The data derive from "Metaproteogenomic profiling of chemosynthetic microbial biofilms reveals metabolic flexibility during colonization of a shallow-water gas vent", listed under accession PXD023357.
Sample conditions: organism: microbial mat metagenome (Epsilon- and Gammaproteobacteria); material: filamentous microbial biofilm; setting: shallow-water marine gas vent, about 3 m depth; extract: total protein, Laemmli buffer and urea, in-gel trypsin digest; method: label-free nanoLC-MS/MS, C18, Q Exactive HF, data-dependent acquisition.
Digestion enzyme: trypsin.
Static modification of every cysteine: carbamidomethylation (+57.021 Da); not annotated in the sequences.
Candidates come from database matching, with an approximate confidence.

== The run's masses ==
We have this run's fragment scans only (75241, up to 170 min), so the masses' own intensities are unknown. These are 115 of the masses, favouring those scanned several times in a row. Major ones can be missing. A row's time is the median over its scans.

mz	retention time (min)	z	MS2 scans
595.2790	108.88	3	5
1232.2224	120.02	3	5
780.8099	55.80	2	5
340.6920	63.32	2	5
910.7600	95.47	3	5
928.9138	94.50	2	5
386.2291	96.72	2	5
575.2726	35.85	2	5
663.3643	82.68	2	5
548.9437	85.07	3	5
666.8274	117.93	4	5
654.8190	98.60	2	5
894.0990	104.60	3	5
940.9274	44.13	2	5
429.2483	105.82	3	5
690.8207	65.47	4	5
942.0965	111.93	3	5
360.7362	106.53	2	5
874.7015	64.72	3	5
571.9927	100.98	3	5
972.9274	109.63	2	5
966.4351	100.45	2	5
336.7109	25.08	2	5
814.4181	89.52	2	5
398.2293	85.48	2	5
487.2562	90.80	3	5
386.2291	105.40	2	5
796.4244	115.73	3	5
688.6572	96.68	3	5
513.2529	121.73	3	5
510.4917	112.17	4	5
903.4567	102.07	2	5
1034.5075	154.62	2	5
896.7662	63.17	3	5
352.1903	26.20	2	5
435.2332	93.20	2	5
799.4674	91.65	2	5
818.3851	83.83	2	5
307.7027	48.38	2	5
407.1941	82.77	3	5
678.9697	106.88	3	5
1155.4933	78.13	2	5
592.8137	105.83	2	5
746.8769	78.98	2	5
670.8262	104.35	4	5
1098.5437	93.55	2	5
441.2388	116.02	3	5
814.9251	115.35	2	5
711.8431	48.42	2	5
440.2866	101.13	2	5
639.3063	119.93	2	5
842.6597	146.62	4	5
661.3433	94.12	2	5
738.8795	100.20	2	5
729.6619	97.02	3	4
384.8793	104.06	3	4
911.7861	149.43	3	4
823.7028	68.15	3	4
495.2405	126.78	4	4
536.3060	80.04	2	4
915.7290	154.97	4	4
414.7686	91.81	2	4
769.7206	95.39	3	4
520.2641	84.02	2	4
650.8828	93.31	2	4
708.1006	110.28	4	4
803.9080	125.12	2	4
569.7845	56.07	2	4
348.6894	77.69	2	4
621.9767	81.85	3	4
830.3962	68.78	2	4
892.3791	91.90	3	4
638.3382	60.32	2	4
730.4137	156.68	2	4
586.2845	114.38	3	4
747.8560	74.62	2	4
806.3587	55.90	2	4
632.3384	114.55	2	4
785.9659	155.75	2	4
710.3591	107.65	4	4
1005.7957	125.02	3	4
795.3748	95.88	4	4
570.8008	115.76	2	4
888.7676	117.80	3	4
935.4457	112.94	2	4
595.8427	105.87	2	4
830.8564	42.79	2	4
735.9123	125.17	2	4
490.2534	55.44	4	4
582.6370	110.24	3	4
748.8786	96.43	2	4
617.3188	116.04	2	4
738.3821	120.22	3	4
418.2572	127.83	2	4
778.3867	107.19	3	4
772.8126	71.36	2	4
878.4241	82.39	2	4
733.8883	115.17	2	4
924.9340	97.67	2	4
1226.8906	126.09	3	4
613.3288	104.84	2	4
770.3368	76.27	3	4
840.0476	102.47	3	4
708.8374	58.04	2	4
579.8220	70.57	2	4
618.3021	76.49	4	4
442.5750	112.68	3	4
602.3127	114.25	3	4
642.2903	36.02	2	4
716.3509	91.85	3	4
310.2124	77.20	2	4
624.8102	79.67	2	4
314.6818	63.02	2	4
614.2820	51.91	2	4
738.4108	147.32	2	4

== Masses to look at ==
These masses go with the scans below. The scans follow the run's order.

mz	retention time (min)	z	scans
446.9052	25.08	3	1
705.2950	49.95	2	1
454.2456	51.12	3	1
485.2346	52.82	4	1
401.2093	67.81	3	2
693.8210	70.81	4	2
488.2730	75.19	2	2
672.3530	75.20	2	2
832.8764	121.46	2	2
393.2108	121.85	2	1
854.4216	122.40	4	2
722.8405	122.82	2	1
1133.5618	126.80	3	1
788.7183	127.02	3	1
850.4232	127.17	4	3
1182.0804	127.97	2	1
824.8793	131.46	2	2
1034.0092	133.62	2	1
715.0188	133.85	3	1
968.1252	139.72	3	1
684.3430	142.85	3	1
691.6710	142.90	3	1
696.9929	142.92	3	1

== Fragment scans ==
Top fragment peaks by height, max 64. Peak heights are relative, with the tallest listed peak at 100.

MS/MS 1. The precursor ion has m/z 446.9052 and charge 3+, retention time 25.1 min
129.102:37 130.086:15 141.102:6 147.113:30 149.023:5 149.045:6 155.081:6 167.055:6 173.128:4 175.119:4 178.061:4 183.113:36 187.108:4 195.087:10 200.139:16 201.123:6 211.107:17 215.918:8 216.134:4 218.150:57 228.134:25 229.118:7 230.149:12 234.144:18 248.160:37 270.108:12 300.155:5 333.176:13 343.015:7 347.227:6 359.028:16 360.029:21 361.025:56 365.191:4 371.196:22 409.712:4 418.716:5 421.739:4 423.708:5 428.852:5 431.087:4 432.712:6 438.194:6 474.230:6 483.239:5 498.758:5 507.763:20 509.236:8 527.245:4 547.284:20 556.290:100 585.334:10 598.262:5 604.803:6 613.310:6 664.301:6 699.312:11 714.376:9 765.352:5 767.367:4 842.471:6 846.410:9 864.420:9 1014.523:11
Peaks accounted for:
| m/z | ion |
|---|---|
| 147.11 | y1 +K |
| 248.16 | y2 +T |
| 347.23 | y3 +V |
| 585.33 | y5 +HT |
| 714.38 | y6 +E |
| 842.47 | y7 +K |
| 421.74 | y7++ |
| 1014.52 | y9 +GD |
| 507.76 | y9++ |
| 556.29 | y10++ +P |
| 371.20 | y10+++ |
| 613.31 | y11++ +N |
| 228.13 | b2 +IN |
| 129.10 | y1-H2O |
| 130.09 | y1-NH3 |
| 230.15 | y2-H2O |
| 498.76 | y9-H2O++ |
| 547.28 | y10-H2O++ |
| 604.80 | y11-NH3++ |
| 211.11 | b2-NH3 |
| 200.14 | a2 |
| 155.08 | int. PG |
| 173.13 | int. TV-CO |
| 183.11 | int. TV-H2O |
| 201.12 | int. TV |
| 270.11 | int. PGD |
| 527.25 | int. PGDKE |
| 664.30 | int. PGDKEH |
Suggested sequence: INPGDKEHTVTK
Chance of being right: 0.99

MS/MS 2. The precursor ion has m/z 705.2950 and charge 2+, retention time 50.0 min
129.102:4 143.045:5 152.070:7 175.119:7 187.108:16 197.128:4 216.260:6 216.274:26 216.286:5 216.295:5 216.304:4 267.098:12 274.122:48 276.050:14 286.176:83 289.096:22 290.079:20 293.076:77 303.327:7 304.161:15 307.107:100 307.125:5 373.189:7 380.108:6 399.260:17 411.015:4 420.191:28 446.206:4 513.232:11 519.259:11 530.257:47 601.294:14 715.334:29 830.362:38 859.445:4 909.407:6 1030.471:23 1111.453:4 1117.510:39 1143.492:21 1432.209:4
Peaks accounted for: no ion series assigned
Suggested sequence: unknown

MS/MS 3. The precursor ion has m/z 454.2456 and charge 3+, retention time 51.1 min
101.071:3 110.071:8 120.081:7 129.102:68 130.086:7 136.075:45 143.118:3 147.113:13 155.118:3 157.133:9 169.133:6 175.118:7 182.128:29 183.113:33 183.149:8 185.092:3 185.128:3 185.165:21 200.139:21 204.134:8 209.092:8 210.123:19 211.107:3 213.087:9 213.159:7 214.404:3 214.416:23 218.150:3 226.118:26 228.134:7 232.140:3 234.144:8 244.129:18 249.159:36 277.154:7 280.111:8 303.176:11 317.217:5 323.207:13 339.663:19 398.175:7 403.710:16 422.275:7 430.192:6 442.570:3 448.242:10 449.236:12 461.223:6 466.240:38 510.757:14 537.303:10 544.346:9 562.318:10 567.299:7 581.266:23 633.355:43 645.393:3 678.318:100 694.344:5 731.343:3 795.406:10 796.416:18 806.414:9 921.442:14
Peaks accounted for:
| m/z | ion |
|---|---|
| 175.12 | y1 +R |
| 232.14 | y2 +G |
| 303.18 | y3 +A |
| 466.24 | y4 +Y |
| 581.27 | y5 +D |
| 678.32 | y6 +P |
| 339.66 | y6++ |
| 806.41 | y7 +K |
| 403.71 | y7++ |
| 921.44 | y8 +D |
| 461.22 | y8++ |
| 510.76 | y9++ +V |
| 567.30 | y10++ +L |
| 228.13 | b2 +QV |
| 448.24 | b8++ |
| 210.12 | b2-H2O |
| 211.11 | b2-NH3 |
| 323.21 | b3-H2O |
| 422.28 | b4-H2O |
| 537.30 | b5-H2O |
| 101.07 | a1 |
| 200.14 | a2 |
| 185.09 | int. PD-CO |
| 185.17 | int. VL-CO |
| 213.09 | int. PD |
| 213.16 | int. VL |
| 244.13 | int. DK |
| 136.08 | imm. Y |
Suggested sequence: QVLVDKPDYAGR
Chance of being right: 0.99

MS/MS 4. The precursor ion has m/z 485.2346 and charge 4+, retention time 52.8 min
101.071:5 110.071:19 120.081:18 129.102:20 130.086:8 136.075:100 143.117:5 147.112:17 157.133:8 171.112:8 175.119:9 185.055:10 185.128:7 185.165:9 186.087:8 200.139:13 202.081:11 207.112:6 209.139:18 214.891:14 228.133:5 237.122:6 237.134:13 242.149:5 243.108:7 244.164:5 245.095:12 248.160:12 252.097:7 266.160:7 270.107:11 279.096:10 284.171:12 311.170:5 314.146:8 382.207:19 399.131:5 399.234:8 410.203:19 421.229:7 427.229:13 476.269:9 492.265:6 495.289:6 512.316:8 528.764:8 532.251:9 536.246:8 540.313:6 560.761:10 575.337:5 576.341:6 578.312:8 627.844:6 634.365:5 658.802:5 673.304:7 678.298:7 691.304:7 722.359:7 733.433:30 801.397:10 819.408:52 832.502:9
Peaks accounted for:
| m/z | ion |
|---|---|
| 147.11 | y1 +K |
| 284.17 | y2 +H |
| 421.23 | y3 +H |
| 492.27 | y4 +A |
| 722.36 | y6 +TE |
| 819.41 | y7 +P |
| 410.20 | y7++ |
| 532.25 | y9++ +PM[+15.9949] |
| 560.76 | y10++ +G |
| 185.13 | b2 +LA |
| 242.15 | b3 +G |
| 427.23 | b5 +QG |
| 540.31 | b6 +L |
| 129.10 | y1-H2O |
| 130.09 | y1-NH3 |
| 266.16 | y2-H2O |
| 801.40 | y7-H2O |
| 528.76 | y10-CH4SO++ |
| 157.13 | a2 |
| 399.23 | a5 |
| 512.32 | a6 |
| 143.12 | int. GL-CO |
| 171.11 | int. GL |
| 186.09 | int. GQ |
| 243.11 | int. GQG |
| 245.10 | int. PM[+15.9949] |
| 270.11 | int. DGP |
| 279.10 | int. YD |
| 314.15 | int. AGQG |
| 536.25 | int. PTEAH |
| 673.30 | int. PTEAHH |
| 101.07 | imm. Q |
| 110.07 | imm. H |
| 136.08 | imm. Y |
Suggested sequence: LAGQGLYDGPM[+15.9949]PTEAHHK
Chance of being right: 0.99

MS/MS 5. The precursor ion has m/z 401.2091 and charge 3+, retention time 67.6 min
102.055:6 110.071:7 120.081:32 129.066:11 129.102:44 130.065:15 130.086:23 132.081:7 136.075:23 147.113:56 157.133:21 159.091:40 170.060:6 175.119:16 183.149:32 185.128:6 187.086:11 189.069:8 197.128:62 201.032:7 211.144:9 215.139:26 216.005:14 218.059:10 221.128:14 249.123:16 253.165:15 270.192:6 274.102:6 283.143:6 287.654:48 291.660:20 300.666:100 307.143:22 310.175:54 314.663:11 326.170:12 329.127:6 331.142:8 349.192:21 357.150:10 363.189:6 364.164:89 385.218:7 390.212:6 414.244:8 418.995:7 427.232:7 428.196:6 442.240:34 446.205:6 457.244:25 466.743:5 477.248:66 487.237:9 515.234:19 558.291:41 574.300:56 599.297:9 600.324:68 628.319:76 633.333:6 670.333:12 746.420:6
Peaks accounted for:
| m/z | ion |
|---|---|
| 147.11 | y1 +K |
| 307.14 | y2 +C |
| 364.16 | y3 +G |
| 477.25 | y4 +I |
| 574.30 | y5 +P |
| 287.65 | y5++ |
| 270.19 | b2 +IR |
| 385.22 | b3 +D |
| 442.24 | b4 +G |
| 628.32 | b5 +W |
| 314.66 | b5++ |
| 363.19 | b6++ +P |
| 129.10 | y1-H2O |
| 130.09 | y1-NH3 |
| 253.17 | b2-NH3 |
| 414.24 | a4 |
| 600.32 | a5 |
| 331.14 | int. IGC |
| 428.20 | int. PIGC |
| 515.23 | int. RDGW |
| 159.09 | imm. W |
Suggested sequence: IRDGWPIGCK
Chance of being right: 0.99

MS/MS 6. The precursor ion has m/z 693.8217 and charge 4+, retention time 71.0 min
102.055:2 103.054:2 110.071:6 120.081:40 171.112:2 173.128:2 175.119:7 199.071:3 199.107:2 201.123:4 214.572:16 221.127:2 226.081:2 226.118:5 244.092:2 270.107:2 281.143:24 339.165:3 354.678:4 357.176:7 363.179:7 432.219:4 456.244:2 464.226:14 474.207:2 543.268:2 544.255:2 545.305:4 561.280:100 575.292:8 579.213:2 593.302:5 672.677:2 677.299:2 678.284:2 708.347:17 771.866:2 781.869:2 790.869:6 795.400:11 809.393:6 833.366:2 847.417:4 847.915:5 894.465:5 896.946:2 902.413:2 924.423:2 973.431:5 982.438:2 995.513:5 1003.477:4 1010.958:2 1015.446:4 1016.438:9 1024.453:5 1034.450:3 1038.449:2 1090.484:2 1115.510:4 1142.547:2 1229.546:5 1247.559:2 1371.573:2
Peaks accounted for:
| m/z | ion |
|---|---|
| 175.12 | y1 +R |
| 363.18 | y3 +GM |
| 464.23 | y4 +T |
| 561.28 | y5 +P |
| 281.14 | y5++ |
| 708.35 | y6 +F |
| 354.68 | y6++ |
| 809.39 | y7 +T |
| 924.42 | y8 +D |
| 1090.48 | y20++ |
| 244.09 | b2 +EN |
| 357.18 | b3 +L |
| 456.24 | b4 +V |
| 593.30 | b5 +H |
| 1034.45 | b9 |
| 1247.56 | b11 +VN |
| 982.44 | b18++ |
| 543.27 | y5-H2O |
| 544.26 | y5-NH3 |
| 226.08 | b2-H2O |
| 339.17 | b3-H2O |
| 575.29 | b5-H2O |
| 1016.44 | b9-H2O |
| 1115.51 | b10-H2O |
| 1229.55 | b11-H2O |
| 771.87 | b14-H2O++ |
| 973.43 | b18-H2O++ |
| 1024.45 | b19-NH3++ |
| 102.06 | a1 |
| 171.11 | int. PT-CO |
| 199.11 | int. PT |
| 110.07 | imm. H |
| 120.08 | imm. F |
Suggested sequence: ENLVHPNDDVNKGQSSNDTFPTGMR
Chance of being right: 0.99

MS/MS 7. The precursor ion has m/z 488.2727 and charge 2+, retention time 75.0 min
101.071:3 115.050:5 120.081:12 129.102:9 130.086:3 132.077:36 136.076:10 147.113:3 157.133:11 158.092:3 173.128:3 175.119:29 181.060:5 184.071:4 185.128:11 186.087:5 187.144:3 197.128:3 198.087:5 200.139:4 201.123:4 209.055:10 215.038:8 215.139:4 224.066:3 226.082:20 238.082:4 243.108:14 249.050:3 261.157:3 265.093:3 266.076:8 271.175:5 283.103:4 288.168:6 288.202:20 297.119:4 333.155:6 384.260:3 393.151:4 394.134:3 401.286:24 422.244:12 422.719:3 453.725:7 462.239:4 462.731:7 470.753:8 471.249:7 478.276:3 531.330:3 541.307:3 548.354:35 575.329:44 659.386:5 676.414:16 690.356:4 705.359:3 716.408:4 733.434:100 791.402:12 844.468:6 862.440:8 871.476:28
Peaks accounted for:
| m/z | ion |
|---|---|
| 175.12 | y1 +R |
| 288.20 | y2 +L |
| 401.29 | y3 +L |
| 548.35 | y4 +F |
| 676.41 | y5 +Q |
| 733.43 | y6 +G |
| 243.11 | b2 +NQ |
| 158.09 | y1-NH3 |
| 271.18 | y2-NH3 |
| 384.26 | y3-NH3 |
| 531.33 | y4-NH3 |
| 659.39 | y5-NH3 |
| 716.41 | y6-NH3 |
| 844.47 | y7-NH3 |
| 226.08 | b2-NH3 |
| 283.10 | b3-NH3 |
| 186.09 | int. QG |
| 261.16 | int. FL |
| 333.16 | int. GQF |
| 101.07 | imm. Q |
| 120.08 | imm. F |
Suggested sequence: NQGQFLLR
Chance of being right: 0.99

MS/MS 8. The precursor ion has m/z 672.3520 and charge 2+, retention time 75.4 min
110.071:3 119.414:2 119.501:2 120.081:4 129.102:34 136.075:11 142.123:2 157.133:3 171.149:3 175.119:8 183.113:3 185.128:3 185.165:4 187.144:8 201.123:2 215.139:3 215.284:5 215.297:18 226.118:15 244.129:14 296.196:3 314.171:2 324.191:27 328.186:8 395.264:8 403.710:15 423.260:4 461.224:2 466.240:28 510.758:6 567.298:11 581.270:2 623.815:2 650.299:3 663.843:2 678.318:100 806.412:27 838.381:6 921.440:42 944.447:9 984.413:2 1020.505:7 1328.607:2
Against scan 3, the neutral mass is about 17.03 Da lighter. Shared peaks include that scan's y5, y6, y7, y7++, y8, y8++, y9++ and y10++.
Peaks accounted for:
| m/z | ion |
|---|---|
| 175.12 | y1 +R |
| 466.24 | y4 +YAG |
| 581.27 | y5 +D |
| 678.32 | y6 +P |
| 806.41 | y7 +K |
| 403.71 | y7++ |
| 921.44 | y8 +D |
| 461.22 | y8++ |
| 1020.51 | y9 +V |
| 510.76 | y9++ |
| 567.30 | y10++ +L |
| 324.19 | b3 +[-17.0265]-QVL |
| 423.26 | b4 +V |
| 183.11 | a2 |
| 296.20 | a3 |
| 395.26 | a4 |
| 244.13 | int. DK |
| 328.19 | int. LVD |
| 136.08 | imm. Y |
Suggested sequence: [-17.0265]-QVLVDKPDYAGR
Chance of being right: 0.99

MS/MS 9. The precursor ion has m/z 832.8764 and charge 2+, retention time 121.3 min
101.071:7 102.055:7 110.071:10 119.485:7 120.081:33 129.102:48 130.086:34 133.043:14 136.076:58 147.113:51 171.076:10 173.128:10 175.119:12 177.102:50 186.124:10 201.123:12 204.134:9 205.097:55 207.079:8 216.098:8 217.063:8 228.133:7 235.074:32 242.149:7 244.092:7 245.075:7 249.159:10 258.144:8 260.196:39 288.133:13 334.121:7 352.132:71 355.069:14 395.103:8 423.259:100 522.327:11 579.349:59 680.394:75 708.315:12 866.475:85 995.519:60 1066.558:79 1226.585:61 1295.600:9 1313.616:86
Peaks accounted for:
| m/z | ion |
|---|---|
| 147.11 | y1 +K |
| 260.20 | y2 +I |
| 423.26 | y3 +Y |
| 522.33 | y4 +V |
| 579.35 | y5 +G |
| 680.39 | y6 +T |
| 866.48 | y7 +W |
| 995.52 | y8 +E |
| 1066.56 | y9 +A |
| 1226.59 | y10 +C |
| 1313.62 | y11 +S |
| 205.10 | b2 +GF |
| 352.13 | b3 +M[+15.9949] |
| 129.10 | y1-H2O |
| 130.09 | y1-NH3 |
| 1295.60 | y11-H2O |
| 288.13 | b3-CH4SO |
| 334.12 | b3-H2O |
| 177.10 | a2 |
| 207.08 | int. M[+15.9949]S-CO |
| 217.06 | int. M[+15.9949]S-H2O |
| 235.07 | int. M[+15.9949]S |
| 258.14 | int. TGV |
| 395.10 | int. M[+15.9949]SC |
| 102.06 | imm. E |
| 120.08 | imm. F |
| 133.04 | imm. C(cam) |
| 136.08 | imm. Y |
Suggested sequence: GFM[+15.9949]SCAEWTGVYIK
Chance of being right: 0.99

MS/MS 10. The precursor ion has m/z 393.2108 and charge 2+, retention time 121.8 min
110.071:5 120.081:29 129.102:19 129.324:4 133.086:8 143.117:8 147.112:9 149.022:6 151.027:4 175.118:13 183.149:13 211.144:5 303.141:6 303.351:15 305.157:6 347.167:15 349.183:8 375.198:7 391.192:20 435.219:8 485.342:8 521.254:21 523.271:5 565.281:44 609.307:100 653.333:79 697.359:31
Peaks accounted for: no ion series assigned
Suggested sequence: unknown

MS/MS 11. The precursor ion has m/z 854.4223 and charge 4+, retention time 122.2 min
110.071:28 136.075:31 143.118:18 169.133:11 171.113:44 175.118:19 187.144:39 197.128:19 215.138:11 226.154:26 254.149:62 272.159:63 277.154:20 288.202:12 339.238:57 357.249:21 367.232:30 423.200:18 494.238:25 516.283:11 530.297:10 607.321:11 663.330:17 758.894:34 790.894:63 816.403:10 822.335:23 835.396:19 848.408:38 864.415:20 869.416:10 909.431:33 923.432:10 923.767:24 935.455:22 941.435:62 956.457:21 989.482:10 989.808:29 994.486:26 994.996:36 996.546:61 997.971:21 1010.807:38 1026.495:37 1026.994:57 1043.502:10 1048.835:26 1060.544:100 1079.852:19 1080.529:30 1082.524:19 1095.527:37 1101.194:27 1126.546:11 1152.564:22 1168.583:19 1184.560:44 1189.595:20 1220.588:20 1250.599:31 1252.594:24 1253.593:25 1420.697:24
Peaks accounted for:
| m/z | ion |
|---|---|
| 175.12 | y1 +R |
| 423.20 | y3 +TM[+15.9949] |
| 494.24 | y4 +A |
| 607.32 | y5 +L |
| 864.42 | y7 +EQ |
| 1060.54 | y9 +PV |
| 663.33 | y11++ +HQ |
| 790.89 | y14++ +GPT |
| 848.41 | y15++ +D |
| 941.44 | y17++ +GE |
| 997.97 | y18++ +L |
| 1026.50 | y19++ +G |
| 1126.55 | y21++ +SI |
| 1252.59 | y23++ +HD |
| 835.40 | y23+++ |
| 923.43 | y25+++ +YT |
| 956.46 | y26+++ +V |
| 1010.81 | y27+++ +Y |
| 1101.19 | y30+++ +GTI |
| 171.11 | b2 +IG |
| 272.16 | b3 +T |
| 1250.60 | b11 |
| 1420.70 | b13 +IG |
| 996.55 | y9-CH4SO |
| 1043.50 | y9-NH3 |
| 758.89 | y14-CH4SO++ |
| 816.40 | y15-CH4SO++ |
| 994.49 | y19-CH4SO++ |
| 1220.59 | y23-CH4SO++ |
| 254.15 | b3-H2O |
| 367.23 | b4-H2O |
| 530.30 | b5-H2O |
| 143.12 | a2 |
| 169.13 | int. PV-CO |
| 187.14 | int. TI-CO |
| 197.13 | int. PV |
| 215.14 | int. TI |
| 277.15 | int. IY |
| 110.07 | imm. H |
| 136.08 | imm. Y |
| 923.77 | y25+++ isotope |
| 995.00 | y19-CH4SO++ isotope |
| 1026.99 | y19++ isotope |
Suggested sequence: IGTIYVYTHDSIGLGEDGPTHQPVEQLATM[+15.9949]R
Chance of being right: 0.99

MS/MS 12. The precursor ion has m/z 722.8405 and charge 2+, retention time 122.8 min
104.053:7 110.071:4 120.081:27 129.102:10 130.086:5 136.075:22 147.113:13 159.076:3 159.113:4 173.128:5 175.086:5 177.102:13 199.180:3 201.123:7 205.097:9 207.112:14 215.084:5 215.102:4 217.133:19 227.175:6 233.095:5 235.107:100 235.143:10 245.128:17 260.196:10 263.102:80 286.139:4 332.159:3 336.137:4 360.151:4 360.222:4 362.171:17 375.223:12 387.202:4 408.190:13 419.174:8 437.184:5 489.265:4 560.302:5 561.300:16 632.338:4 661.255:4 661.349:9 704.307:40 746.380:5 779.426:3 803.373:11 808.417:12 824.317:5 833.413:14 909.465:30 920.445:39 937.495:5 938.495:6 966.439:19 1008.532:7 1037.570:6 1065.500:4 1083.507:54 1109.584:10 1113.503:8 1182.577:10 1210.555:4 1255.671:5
Peaks accounted for:
| m/z | ion |
|---|---|
| 147.11 | y1 +K |
| 260.20 | y2 +L |
| 375.22 | y3 +D |
| 561.30 | y4 +W |
| 632.34 | y5 +A |
| 746.38 | y6 +N |
| 833.41 | y7 +S |
| 920.45 | y8 +S |
| 1083.51 | y9 +Y |
| 1182.58 | y10 +V |
| 263.10 | b2 +DF |
| 362.17 | b3 +V |
| 129.10 | y1-H2O |
| 130.09 | y1-NH3 |
| 1065.50 | y9-H2O |
| 235.11 | a2 |
| 360.15 | int. SSNA |
| 120.08 | imm. F |
| 136.08 | imm. Y |
Suggested sequence: DFVYSSNAWDLK
Chance of being right: 0.99

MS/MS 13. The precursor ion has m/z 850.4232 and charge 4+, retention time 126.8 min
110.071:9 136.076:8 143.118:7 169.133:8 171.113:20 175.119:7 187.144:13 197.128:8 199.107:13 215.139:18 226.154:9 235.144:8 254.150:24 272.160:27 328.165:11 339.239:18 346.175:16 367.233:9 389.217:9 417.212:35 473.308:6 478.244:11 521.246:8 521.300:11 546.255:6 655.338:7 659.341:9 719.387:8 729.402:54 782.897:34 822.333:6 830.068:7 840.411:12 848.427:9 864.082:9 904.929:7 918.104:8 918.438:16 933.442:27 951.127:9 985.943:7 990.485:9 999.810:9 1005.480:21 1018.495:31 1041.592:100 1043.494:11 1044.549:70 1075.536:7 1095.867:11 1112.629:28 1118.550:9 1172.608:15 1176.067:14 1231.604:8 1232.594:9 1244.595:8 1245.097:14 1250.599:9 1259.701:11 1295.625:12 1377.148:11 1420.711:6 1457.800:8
Against scan 11, the neutral mass is about 16.00 Da lighter. Recurring here: scan 11's b2, b3, b11, b13 and y1. Shifted by that mass, divided by the ion's charge: that scan's y4 to 478.24, y7 to 848.43, y9 to 1044.55, y11++ to 655.34, y14++ to 782.90.
Peaks accounted for:
| m/z | ion |
|---|---|
| 175.12 | y1 +R |
| 478.24 | y4 +ATM |
| 719.39 | y6 +QL |
| 848.43 | y7 +E |
| 1044.55 | y9 +PV |
| 1172.61 | y10 +Q |
| 655.34 | y11++ +H |
| 782.90 | y14++ +GPT |
| 840.41 | y15++ +D |
| 904.93 | y16++ +E |
| 933.44 | y17++ +G |
| 1018.50 | y19++ +GL |
| 1118.55 | y21++ +SI |
| 1176.07 | y22++ +D |
| 1244.60 | y23++ +H |
| 830.07 | y23+++ |
| 918.10 | y25+++ +YT |
| 951.13 | y26+++ +V |
| 1005.48 | y27+++ +Y |
| 1095.87 | y30+++ +GTI |
| 171.11 | b2 +IG |
| 272.16 | b3 +T |
| 1250.60 | b11 |
| 1420.71 | b13 +IG |
| 254.15 | b3-H2O |
| 367.23 | b4-H2O |
| 1232.59 | b11-H2O |
| 143.12 | a2 |
| 169.13 | int. PV-CO |
| 187.14 | int. TI-CO |
| 197.13 | int. PV |
| 199.11 | int. PT |
| 215.14 | int. TI |
| 110.07 | imm. H |
| 136.08 | imm. Y |
| 918.44 | y25+++ isotope |
| 1245.10 | y23++ isotope |
Suggested sequence: IGTIYVYTHDSIGLGEDGPTHQPVEQLATMR
Chance of being right: 0.99

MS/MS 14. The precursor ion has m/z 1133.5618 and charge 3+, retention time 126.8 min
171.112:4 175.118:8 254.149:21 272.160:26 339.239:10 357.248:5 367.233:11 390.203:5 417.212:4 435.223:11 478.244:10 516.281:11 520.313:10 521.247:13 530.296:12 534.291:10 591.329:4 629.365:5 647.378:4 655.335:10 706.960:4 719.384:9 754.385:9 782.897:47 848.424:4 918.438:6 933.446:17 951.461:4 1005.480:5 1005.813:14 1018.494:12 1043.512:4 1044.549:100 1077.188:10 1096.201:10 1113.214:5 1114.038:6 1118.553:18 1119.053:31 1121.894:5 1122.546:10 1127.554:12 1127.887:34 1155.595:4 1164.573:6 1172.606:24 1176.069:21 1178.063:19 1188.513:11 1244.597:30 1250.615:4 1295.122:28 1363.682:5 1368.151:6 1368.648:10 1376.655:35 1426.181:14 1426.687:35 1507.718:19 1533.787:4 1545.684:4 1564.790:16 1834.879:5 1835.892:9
Same neutral mass as scan 13, in a different charge state and at about the same time. Recurring here: scan 13's y10, y11++, y14++, y17++, y19++, y21++, y22++ and y23++.
Peaks accounted for:
| m/z | ion |
|---|---|
| 175.12 | y1 +R |
| 478.24 | y4 +ATM |
| 591.33 | y5 +L |
| 719.38 | y6 +Q |
| 848.42 | y7 +E |
| 1044.55 | y9 +PV |
| 1172.61 | y10 +Q |
| 655.34 | y11++ +H |
| 754.39 | y13++ +PT |
| 1564.79 | y14 +G |
| 782.90 | y14++ |
| 933.45 | y17++ +GED |
| 1018.49 | y19++ +GL |
| 1118.55 | y21++ +SI |
| 1176.07 | y22++ +D |
| 1244.60 | y23++ +H |
| 1295.12 | y24++ +T |
| 1376.66 | y25++ +Y |
| 1426.18 | y26++ +V |
| 1507.72 | y27++ +Y |
| 171.11 | b2 +IG |
| 272.16 | b3 +T |
| 647.38 | b6 +IYV |
| 1250.62 | b11 |
| 1363.68 | b12 +I |
| 1533.79 | b14 +GL |
| 1834.88 | b17 +GED |
| 1114.04 | b21++ |
| 1178.06 | b22++ +Q |
| 1155.60 | y10-NH3 |
| 1368.15 | y25-NH3++ |
| 254.15 | b3-H2O |
| 367.23 | b4-H2O |
| 530.30 | b5-H2O |
| 629.37 | b6-H2O |
| 1127.55 | precursor-H2O+++ |
| 1127.89 | precursor-NH3+++ |
| 435.22 | int. GTIY |
| 1119.05 | y21++ isotope |
| 1368.65 | y25-NH3++ isotope |
| 1426.69 | y26++ isotope |
| 1835.89 | b17 isotope |
Suggested sequence: IGTIYVYTHDSIGLGEDGPTHQPVEQLATMR
Chance of being right: 0.99

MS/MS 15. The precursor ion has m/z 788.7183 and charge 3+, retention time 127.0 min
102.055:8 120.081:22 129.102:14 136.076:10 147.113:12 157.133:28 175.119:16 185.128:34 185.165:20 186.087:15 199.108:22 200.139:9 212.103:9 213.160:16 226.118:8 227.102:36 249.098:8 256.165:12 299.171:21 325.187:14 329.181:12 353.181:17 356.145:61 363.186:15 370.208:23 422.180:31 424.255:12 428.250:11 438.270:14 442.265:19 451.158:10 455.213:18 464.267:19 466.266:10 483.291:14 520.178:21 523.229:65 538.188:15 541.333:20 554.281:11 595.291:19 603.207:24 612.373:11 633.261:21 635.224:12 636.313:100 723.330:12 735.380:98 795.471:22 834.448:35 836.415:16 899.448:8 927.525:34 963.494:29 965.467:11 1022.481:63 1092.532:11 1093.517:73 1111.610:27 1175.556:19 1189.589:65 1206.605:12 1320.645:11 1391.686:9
Peaks accounted for:
| m/z | ion |
|---|---|
| 175.12 | y1 +R |
| 422.18 | y3 +SC |
| 523.23 | y4 +T |
| 636.31 | y5 +I |
| 735.38 | y6 +V |
| 834.45 | y7 +V |
| 963.49 | y8 +E |
| 1092.53 | y9 +E |
| 1189.59 | y10 +P |
| 595.29 | y10++ |
| 213.16 | b2 +VI |
| 442.27 | b5 +ASA |
| 541.33 | b6 +V |
| 612.37 | b7 +A |
| 899.45 | b10 +N[+0.9840]GD |
| 1175.56 | b12 +FE |
| 424.26 | b5-H2O |
| 185.17 | a2 |
| 157.13 | int. IA-CO |
| 185.13 | int. IA |
| 199.11 | int. EP-CO |
| 227.10 | int. EP |
| 329.18 | int. ASAV |
| 356.15 | int. EPE |
| 455.21 | int. PEEV |
| 554.28 | int. PEEVV |
| 102.06 | imm. E |
| 120.08 | imm. F |
Suggested sequence: VIASAVAN[+0.9840]GDFEPEEVVITSCR
Chance of being right: 0.95

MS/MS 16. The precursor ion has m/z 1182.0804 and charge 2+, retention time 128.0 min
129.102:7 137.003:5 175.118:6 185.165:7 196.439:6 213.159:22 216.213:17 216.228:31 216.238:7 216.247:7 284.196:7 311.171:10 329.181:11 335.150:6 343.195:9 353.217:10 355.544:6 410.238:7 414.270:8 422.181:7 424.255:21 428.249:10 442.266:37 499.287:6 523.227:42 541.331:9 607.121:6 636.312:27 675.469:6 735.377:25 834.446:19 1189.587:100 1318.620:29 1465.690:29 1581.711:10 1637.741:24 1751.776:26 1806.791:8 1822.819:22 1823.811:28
Relative to scan 15, the neutral mass is about 0.99 Da lighter. Shared peaks include scan 15's b6, y1, y3, y4, y5, y6, y7 and y10.
Peaks accounted for:
| m/z | ion |
|---|---|
| 175.12 | y1 +R |
| 335.15 | y2 +C |
| 422.18 | y3 +S |
| 523.23 | y4 +T |
| 636.31 | y5 +I |
| 735.38 | y6 +V |
| 834.45 | y7 +V |
| 1189.59 | y10 +PEE |
| 1318.62 | y11 +E |
| 1465.69 | y12 +F |
| 1637.74 | y14 +GD |
| 1751.78 | y15 +N |
| 1822.82 | y16 +A |
| 213.16 | b2 +VI |
| 284.20 | b3 +A |
| 442.27 | b5 +SA |
| 541.33 | b6 +V |
| 353.22 | b4-H2O |
| 424.26 | b5-H2O |
| 185.17 | a2 |
| 414.27 | a5 |
| 329.18 | int. ASAV |
| 343.20 | int. IASA |
| 1823.81 | y16 isotope |
Suggested sequence: VIASAVANGDFEPEEVVITSCR
Chance of being right: 0.99

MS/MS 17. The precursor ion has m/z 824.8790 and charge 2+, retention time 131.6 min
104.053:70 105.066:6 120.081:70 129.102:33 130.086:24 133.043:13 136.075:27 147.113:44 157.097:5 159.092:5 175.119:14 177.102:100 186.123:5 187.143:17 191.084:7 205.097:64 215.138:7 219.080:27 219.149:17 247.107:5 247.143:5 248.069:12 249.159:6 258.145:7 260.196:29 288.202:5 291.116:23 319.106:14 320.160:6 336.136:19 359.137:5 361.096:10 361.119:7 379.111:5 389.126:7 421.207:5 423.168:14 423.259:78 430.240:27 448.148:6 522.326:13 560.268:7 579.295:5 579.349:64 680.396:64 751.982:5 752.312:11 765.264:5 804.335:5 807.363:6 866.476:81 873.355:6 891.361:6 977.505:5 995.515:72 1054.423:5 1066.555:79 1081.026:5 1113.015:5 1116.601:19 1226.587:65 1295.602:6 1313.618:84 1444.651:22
Relative to scan 9, this peptide measures about 15.99 Da lighter. The peaks in common include that scan's y4, y5, y6, y7, y8, y9, y10 and y11. Moved by the same mass: that scan's b3 to 336.14.
Peaks accounted for:
| m/z | ion |
|---|---|
| 147.11 | y1 +K |
| 260.20 | y2 +I |
| 423.26 | y3 +Y |
| 522.33 | y4 +V |
| 579.35 | y5 +G |
| 680.40 | y6 +T |
| 866.48 | y7 +W |
| 995.52 | y8 +E |
| 1066.56 | y9 +A |
| 1226.59 | y10 +C |
| 1313.62 | y11 +S |
| 1444.65 | y12 +M |
| 205.10 | b2 +GF |
| 336.14 | b3 +M |
| 423.17 | b4 +S |
| 129.10 | y1-H2O |
| 130.09 | y1-NH3 |
| 977.51 | y8-H2O |
| 1295.60 | y11-H2O |
| 765.26 | b7-H2O |
| 177.10 | a2 |
| 157.10 | int. GV |
| 191.08 | int. MS-CO |
| 219.08 | int. MS |
| 248.07 | int. SC |
| 258.15 | int. TGV |
| 319.11 | int. SCA |
| 320.16 | int. GVY |
| 361.10 | int. MSC-H2O |
| 361.12 | int. CAE |
| 379.11 | int. MSC |
| 421.21 | int. TGVY |
| 448.15 | int. SCAE |
| 104.05 | imm. M |
| 120.08 | imm. F |
| 133.04 | imm. C(cam) |
| 136.08 | imm. Y |
| 159.09 | imm. W |
Suggested sequence: GFMSCAEWTGVYIK
Chance of being right: 0.99

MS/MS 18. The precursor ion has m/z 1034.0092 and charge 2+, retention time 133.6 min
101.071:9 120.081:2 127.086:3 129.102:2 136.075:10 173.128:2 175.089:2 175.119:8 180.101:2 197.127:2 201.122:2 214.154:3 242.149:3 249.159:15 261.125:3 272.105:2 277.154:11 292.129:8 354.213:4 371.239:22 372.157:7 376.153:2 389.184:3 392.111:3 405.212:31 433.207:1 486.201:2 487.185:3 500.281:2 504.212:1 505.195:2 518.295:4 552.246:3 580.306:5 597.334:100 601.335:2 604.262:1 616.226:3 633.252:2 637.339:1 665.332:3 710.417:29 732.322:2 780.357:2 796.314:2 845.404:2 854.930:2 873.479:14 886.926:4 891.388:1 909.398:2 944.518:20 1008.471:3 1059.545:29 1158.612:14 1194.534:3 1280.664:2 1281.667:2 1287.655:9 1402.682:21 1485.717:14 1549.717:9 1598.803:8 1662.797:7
Peaks accounted for:
| m/z | ion |
|---|---|
| 175.12 | y1 +R |
| 371.24 | y3 +PV |
| 500.28 | y4 +E |
| 597.33 | y5 +P |
| 710.42 | y6 +I |
| 873.48 | y7 +Y |
| 1287.66 | y11 |
| 277.15 | b2 +IY |
| 780.36 | b6 |
| 1194.53 | b10 |
| 354.21 | y3-NH3 |
| 580.31 | y5-NH3 |
| 886.93 | y15-H2O++ |
| 1549.72 | b13-H2O |
| 249.16 | a2 |
| 197.13 | int. PV |
| 261.13 | int. LM[+15.9949] |
| 504.21 | int. ELM[+15.9949]N |
| 136.08 | imm. Y |
Suggested sequence: IYELM[+15.9949]NAVDEYIPEPVR
Chance of being right: 0.99

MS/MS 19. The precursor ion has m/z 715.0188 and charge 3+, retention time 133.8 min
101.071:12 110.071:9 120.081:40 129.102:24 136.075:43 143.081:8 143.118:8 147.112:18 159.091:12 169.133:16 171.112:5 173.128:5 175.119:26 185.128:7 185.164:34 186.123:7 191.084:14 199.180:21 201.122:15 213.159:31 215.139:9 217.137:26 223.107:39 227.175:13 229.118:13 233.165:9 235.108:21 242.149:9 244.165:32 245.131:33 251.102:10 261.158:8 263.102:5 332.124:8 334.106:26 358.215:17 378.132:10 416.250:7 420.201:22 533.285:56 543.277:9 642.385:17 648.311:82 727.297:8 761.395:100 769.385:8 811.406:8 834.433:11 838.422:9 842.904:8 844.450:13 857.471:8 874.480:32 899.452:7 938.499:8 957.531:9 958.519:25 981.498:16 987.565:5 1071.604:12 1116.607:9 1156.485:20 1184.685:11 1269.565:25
Peaks accounted for:
| m/z | ion |
|---|---|
| 175.12 | y1 +R |
| 420.20 | y3 +MN |
| 533.29 | y4 +L |
| 648.31 | y5 +D |
| 761.40 | y6 +L |
| 874.48 | y7 +I |
| 987.57 | y8 +L |
| 1116.61 | y9 +E |
| 251.10 | b2 +SY |
| 727.30 | b6 |
| 1156.49 | b10 |
| 1269.57 | b11 +L |
| 223.11 | a2 |
| 186.12 | int. GK |
| 199.18 | int. LI-CO |
| 201.12 | int. EV-CO |
| 217.14 | int. LM-CO |
| 227.18 | int. LI |
| 229.12 | int. EV |
| 245.13 | int. LM |
| 378.13 | int. TM[+15.9949]E |
| 136.08 | imm. Y |
Suggested sequence: SYTM[+15.9949]EVGKDELILDLMNR
Chance of being right: 0.99

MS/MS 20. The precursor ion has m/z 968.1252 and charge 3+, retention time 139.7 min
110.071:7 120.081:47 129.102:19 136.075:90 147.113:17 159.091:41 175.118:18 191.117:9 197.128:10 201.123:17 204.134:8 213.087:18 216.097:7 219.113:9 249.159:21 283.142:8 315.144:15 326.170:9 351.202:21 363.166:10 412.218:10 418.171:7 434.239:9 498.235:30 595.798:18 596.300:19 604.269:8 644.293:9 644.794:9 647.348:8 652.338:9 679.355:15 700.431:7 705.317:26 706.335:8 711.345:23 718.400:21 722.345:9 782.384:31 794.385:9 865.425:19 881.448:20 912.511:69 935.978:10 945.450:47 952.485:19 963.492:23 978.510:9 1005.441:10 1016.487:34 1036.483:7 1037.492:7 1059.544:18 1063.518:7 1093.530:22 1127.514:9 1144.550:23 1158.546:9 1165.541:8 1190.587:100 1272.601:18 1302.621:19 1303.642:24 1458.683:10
Peaks accounted for:
| m/z | ion |
|---|---|
| 147.11 | y1 +K |
| 204.13 | y2 +G |
| 351.20 | y3 +F |
| 498.24 | y4 +M[+15.9949] |
| 711.35 | y6 +NV |
| 782.38 | y7 +A |
| 945.45 | y8 +Y |
| 1016.49 | y9 +A |
| 1144.55 | y10 +Q |
| 1272.60 | y11 +Q |
| 1458.68 | y12 +W |
| 129.10 | y1-H2O |
| 434.24 | y4-CH4SO |
| 647.35 | y6-CH4SO |
| 881.45 | y8-CH4SO |
| 952.49 | y9-CH4SO |
| 1127.51 | y10-NH3 |
| 418.17 | b5-H2O |
| 604.27 | b7-H2O |
| 705.32 | b8-H2O |
| 197.13 | int. PV |
| 201.12 | int. VT |
| 216.10 | int. SQ |
| 315.14 | int. WQ |
| 363.17 | int. SQF |
| 412.22 | int. PVSQ |
| 722.35 | int. PVSQFY |
| 120.08 | imm. F |
| 136.08 | imm. Y |
| 159.09 | imm. W |
Suggested sequence: GGYGTSVTPVSQFYWQQAYANVM[+15.9949]FGK
Chance of being right: 0.90

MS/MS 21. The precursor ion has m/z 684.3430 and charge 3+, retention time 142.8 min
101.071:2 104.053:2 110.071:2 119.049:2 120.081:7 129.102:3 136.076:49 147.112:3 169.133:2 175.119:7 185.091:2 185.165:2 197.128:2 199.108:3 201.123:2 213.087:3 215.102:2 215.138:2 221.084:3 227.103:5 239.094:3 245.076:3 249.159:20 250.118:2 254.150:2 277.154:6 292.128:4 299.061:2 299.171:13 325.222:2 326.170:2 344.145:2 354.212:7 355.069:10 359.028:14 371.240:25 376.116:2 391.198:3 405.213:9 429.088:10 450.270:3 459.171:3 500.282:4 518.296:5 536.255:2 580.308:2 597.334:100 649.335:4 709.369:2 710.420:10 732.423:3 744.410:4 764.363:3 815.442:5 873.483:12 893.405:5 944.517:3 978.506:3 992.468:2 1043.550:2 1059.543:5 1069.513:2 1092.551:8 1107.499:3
Against scan 18, the neutral mass is about 16.00 Da lighter. Recurring here: scan 18's b2, y1, y3, y4, y5, y6 and y7. Shifted by that mass: that scan's b6 to 764.36.
Peaks accounted for:
| m/z | ion |
|---|---|
| 175.12 | y1 +R |
| 371.24 | y3 +PV |
| 500.28 | y4 +E |
| 597.33 | y5 +P |
| 299.17 | y5++ |
| 710.42 | y6 +I |
| 873.48 | y7 +Y |
| 277.15 | b2 +IY |
| 764.36 | b6 |
| 354.21 | y3-NH3 |
| 580.31 | y5-NH3 |
| 249.16 | a2 |
| 169.13 | int. PV-CO |
| 197.13 | int. PV |
| 199.11 | int. PE-CO |
| 215.10 | int. VD |
| 227.10 | int. PE |
| 245.08 | int. DE |
| 326.17 | int. EPV |
| 344.15 | int. VDE |
| 104.05 | imm. M |
| 136.08 | imm. Y |
Suggested sequence: IYELMNAVDEYIPEPVR
Chance of being right: 0.99

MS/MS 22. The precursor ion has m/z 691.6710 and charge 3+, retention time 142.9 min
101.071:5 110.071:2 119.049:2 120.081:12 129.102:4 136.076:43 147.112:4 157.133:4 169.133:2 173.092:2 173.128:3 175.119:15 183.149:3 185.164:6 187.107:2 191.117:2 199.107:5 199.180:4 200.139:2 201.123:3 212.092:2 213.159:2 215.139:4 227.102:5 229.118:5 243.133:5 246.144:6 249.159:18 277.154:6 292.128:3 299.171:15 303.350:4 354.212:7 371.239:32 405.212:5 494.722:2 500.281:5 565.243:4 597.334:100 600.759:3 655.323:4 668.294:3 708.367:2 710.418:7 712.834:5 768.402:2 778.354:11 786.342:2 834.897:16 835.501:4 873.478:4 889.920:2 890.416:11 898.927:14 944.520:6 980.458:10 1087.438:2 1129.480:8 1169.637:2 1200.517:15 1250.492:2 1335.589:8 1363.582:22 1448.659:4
Compared with scan 21, the neutral mass is about 21.98 Da heavier. The peaks in common include that scan's b2, y1, y3, y4, y5, y5++, y6 and y7. Shifted by that mass: that scan's b6 to 786.34.
Peaks accounted for:
| m/z | ion |
|---|---|
| 175.12 | y1 +R |
| 371.24 | y3 +PV |
| 500.28 | y4 +E |
| 597.33 | y5 +P |
| 299.17 | y5++ |
| 710.42 | y6 +I |
| 873.48 | y7 +Y |
| 898.93 | y15++ |
| 980.46 | y16++ +Y |
| 277.15 | b2 +IY |
| 786.34 | b6 |
| 1200.52 | b10 |
| 1363.58 | b11 +Y |
| 354.21 | y3-NH3 |
| 889.92 | y15-H2O++ |
| 890.42 | y15-NH3++ |
| 249.16 | a2 |
| 1335.59 | a11 |
| 199.11 | int. PE-CO |
| 227.10 | int. PE |
| 136.08 | imm. Y |
Suggested sequence: IYELMNAVDEYIPEPVR with a sodium ion in place of a proton (+21.982 Da); the site is not settled
Chance of being right: 0.90

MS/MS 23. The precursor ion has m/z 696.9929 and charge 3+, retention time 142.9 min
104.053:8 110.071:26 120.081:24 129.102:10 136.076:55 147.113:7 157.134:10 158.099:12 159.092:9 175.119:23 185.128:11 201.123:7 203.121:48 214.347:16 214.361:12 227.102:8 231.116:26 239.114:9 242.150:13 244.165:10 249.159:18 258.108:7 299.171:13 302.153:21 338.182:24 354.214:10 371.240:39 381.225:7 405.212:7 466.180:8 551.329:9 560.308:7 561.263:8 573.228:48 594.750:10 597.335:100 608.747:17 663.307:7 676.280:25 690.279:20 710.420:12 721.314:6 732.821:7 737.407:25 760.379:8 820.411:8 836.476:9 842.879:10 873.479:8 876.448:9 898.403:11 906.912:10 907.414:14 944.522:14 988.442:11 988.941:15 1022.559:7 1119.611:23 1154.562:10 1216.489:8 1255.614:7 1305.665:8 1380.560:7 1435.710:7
Peaks accounted for:
| m/z | ion |
|---|---|
| 175.12 | y1 +R |
| 371.24 | y3 +PV |
| 597.34 | y5 +PE |
| 299.17 | y5++ |
| 710.42 | y6 +I |
| 873.48 | y7 +Y |
| 906.91 | y15++ |
| 988.44 | y16++ +Y |
| 1216.49 | b10 |
| 354.21 | y3-NH3 |
| 898.40 | y15-NH3++ |
| 249.16 | a2 |
| 104.05 | imm. M |
| 136.08 | imm. Y |
| 907.41 | y15++ isotope |
| 988.94 | y16++ isotope |
Suggested sequence: IYELMNAVDEYIPEPVR, carrying a calcium ion in place of two protons (+37.947 Da) at an undetermined site
Chance of being right: 0.40

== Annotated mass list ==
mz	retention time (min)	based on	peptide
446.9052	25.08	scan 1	INPGDKEHTVTK
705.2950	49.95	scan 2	unassigned
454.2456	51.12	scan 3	QVLVDKPDYAGR
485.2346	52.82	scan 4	LAGQGLYDGPM[+15.9949]PTEAHHK
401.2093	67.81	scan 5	IRDGWPIGCK
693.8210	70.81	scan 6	ENLVHPNDDVNKGQSSNDTFPTGMR
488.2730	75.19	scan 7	NQGQFLLR
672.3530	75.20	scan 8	[-17.0265]-QVLVDKPDYAGR
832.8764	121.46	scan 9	GFM[+15.9949]SCAEWTGVYIK
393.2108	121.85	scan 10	unassigned
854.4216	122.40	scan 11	IGTIYVYTHDSIGLGEDGPTHQPVEQLATM[+15.9949]R
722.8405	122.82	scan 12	DFVYSSNAWDLK
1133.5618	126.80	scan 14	IGTIYVYTHDSIGLGEDGPTHQPVEQLATMR
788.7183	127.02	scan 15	VIASAVAN[+0.9840]GDFEPEEVVITSCR
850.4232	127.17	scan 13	IGTIYVYTHDSIGLGEDGPTHQPVEQLATMR
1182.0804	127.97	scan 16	VIASAVANGDFEPEEVVITSCR
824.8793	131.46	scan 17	GFMSCAEWTGVYIK
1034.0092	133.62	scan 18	IYELM[+15.9949]NAVDEYIPEPVR
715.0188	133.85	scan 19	SYTM[+15.9949]EVGKDELILDLMNR
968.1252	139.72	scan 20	GGYGTSVTPVSQFYWQQAYANVM[+15.9949]FGK
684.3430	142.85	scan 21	IYELMNAVDEYIPEPVR
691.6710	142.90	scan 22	IYELMNAVDEYIPEPVR, carrying a sodium ion in place of a proton (+21.982 Da) at an undetermined site
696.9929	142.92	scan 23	IYELMNAVDEYIPEPVR and a calcium ion in place of two protons (+37.947 Da), position not fixed by the fragments (only a guess)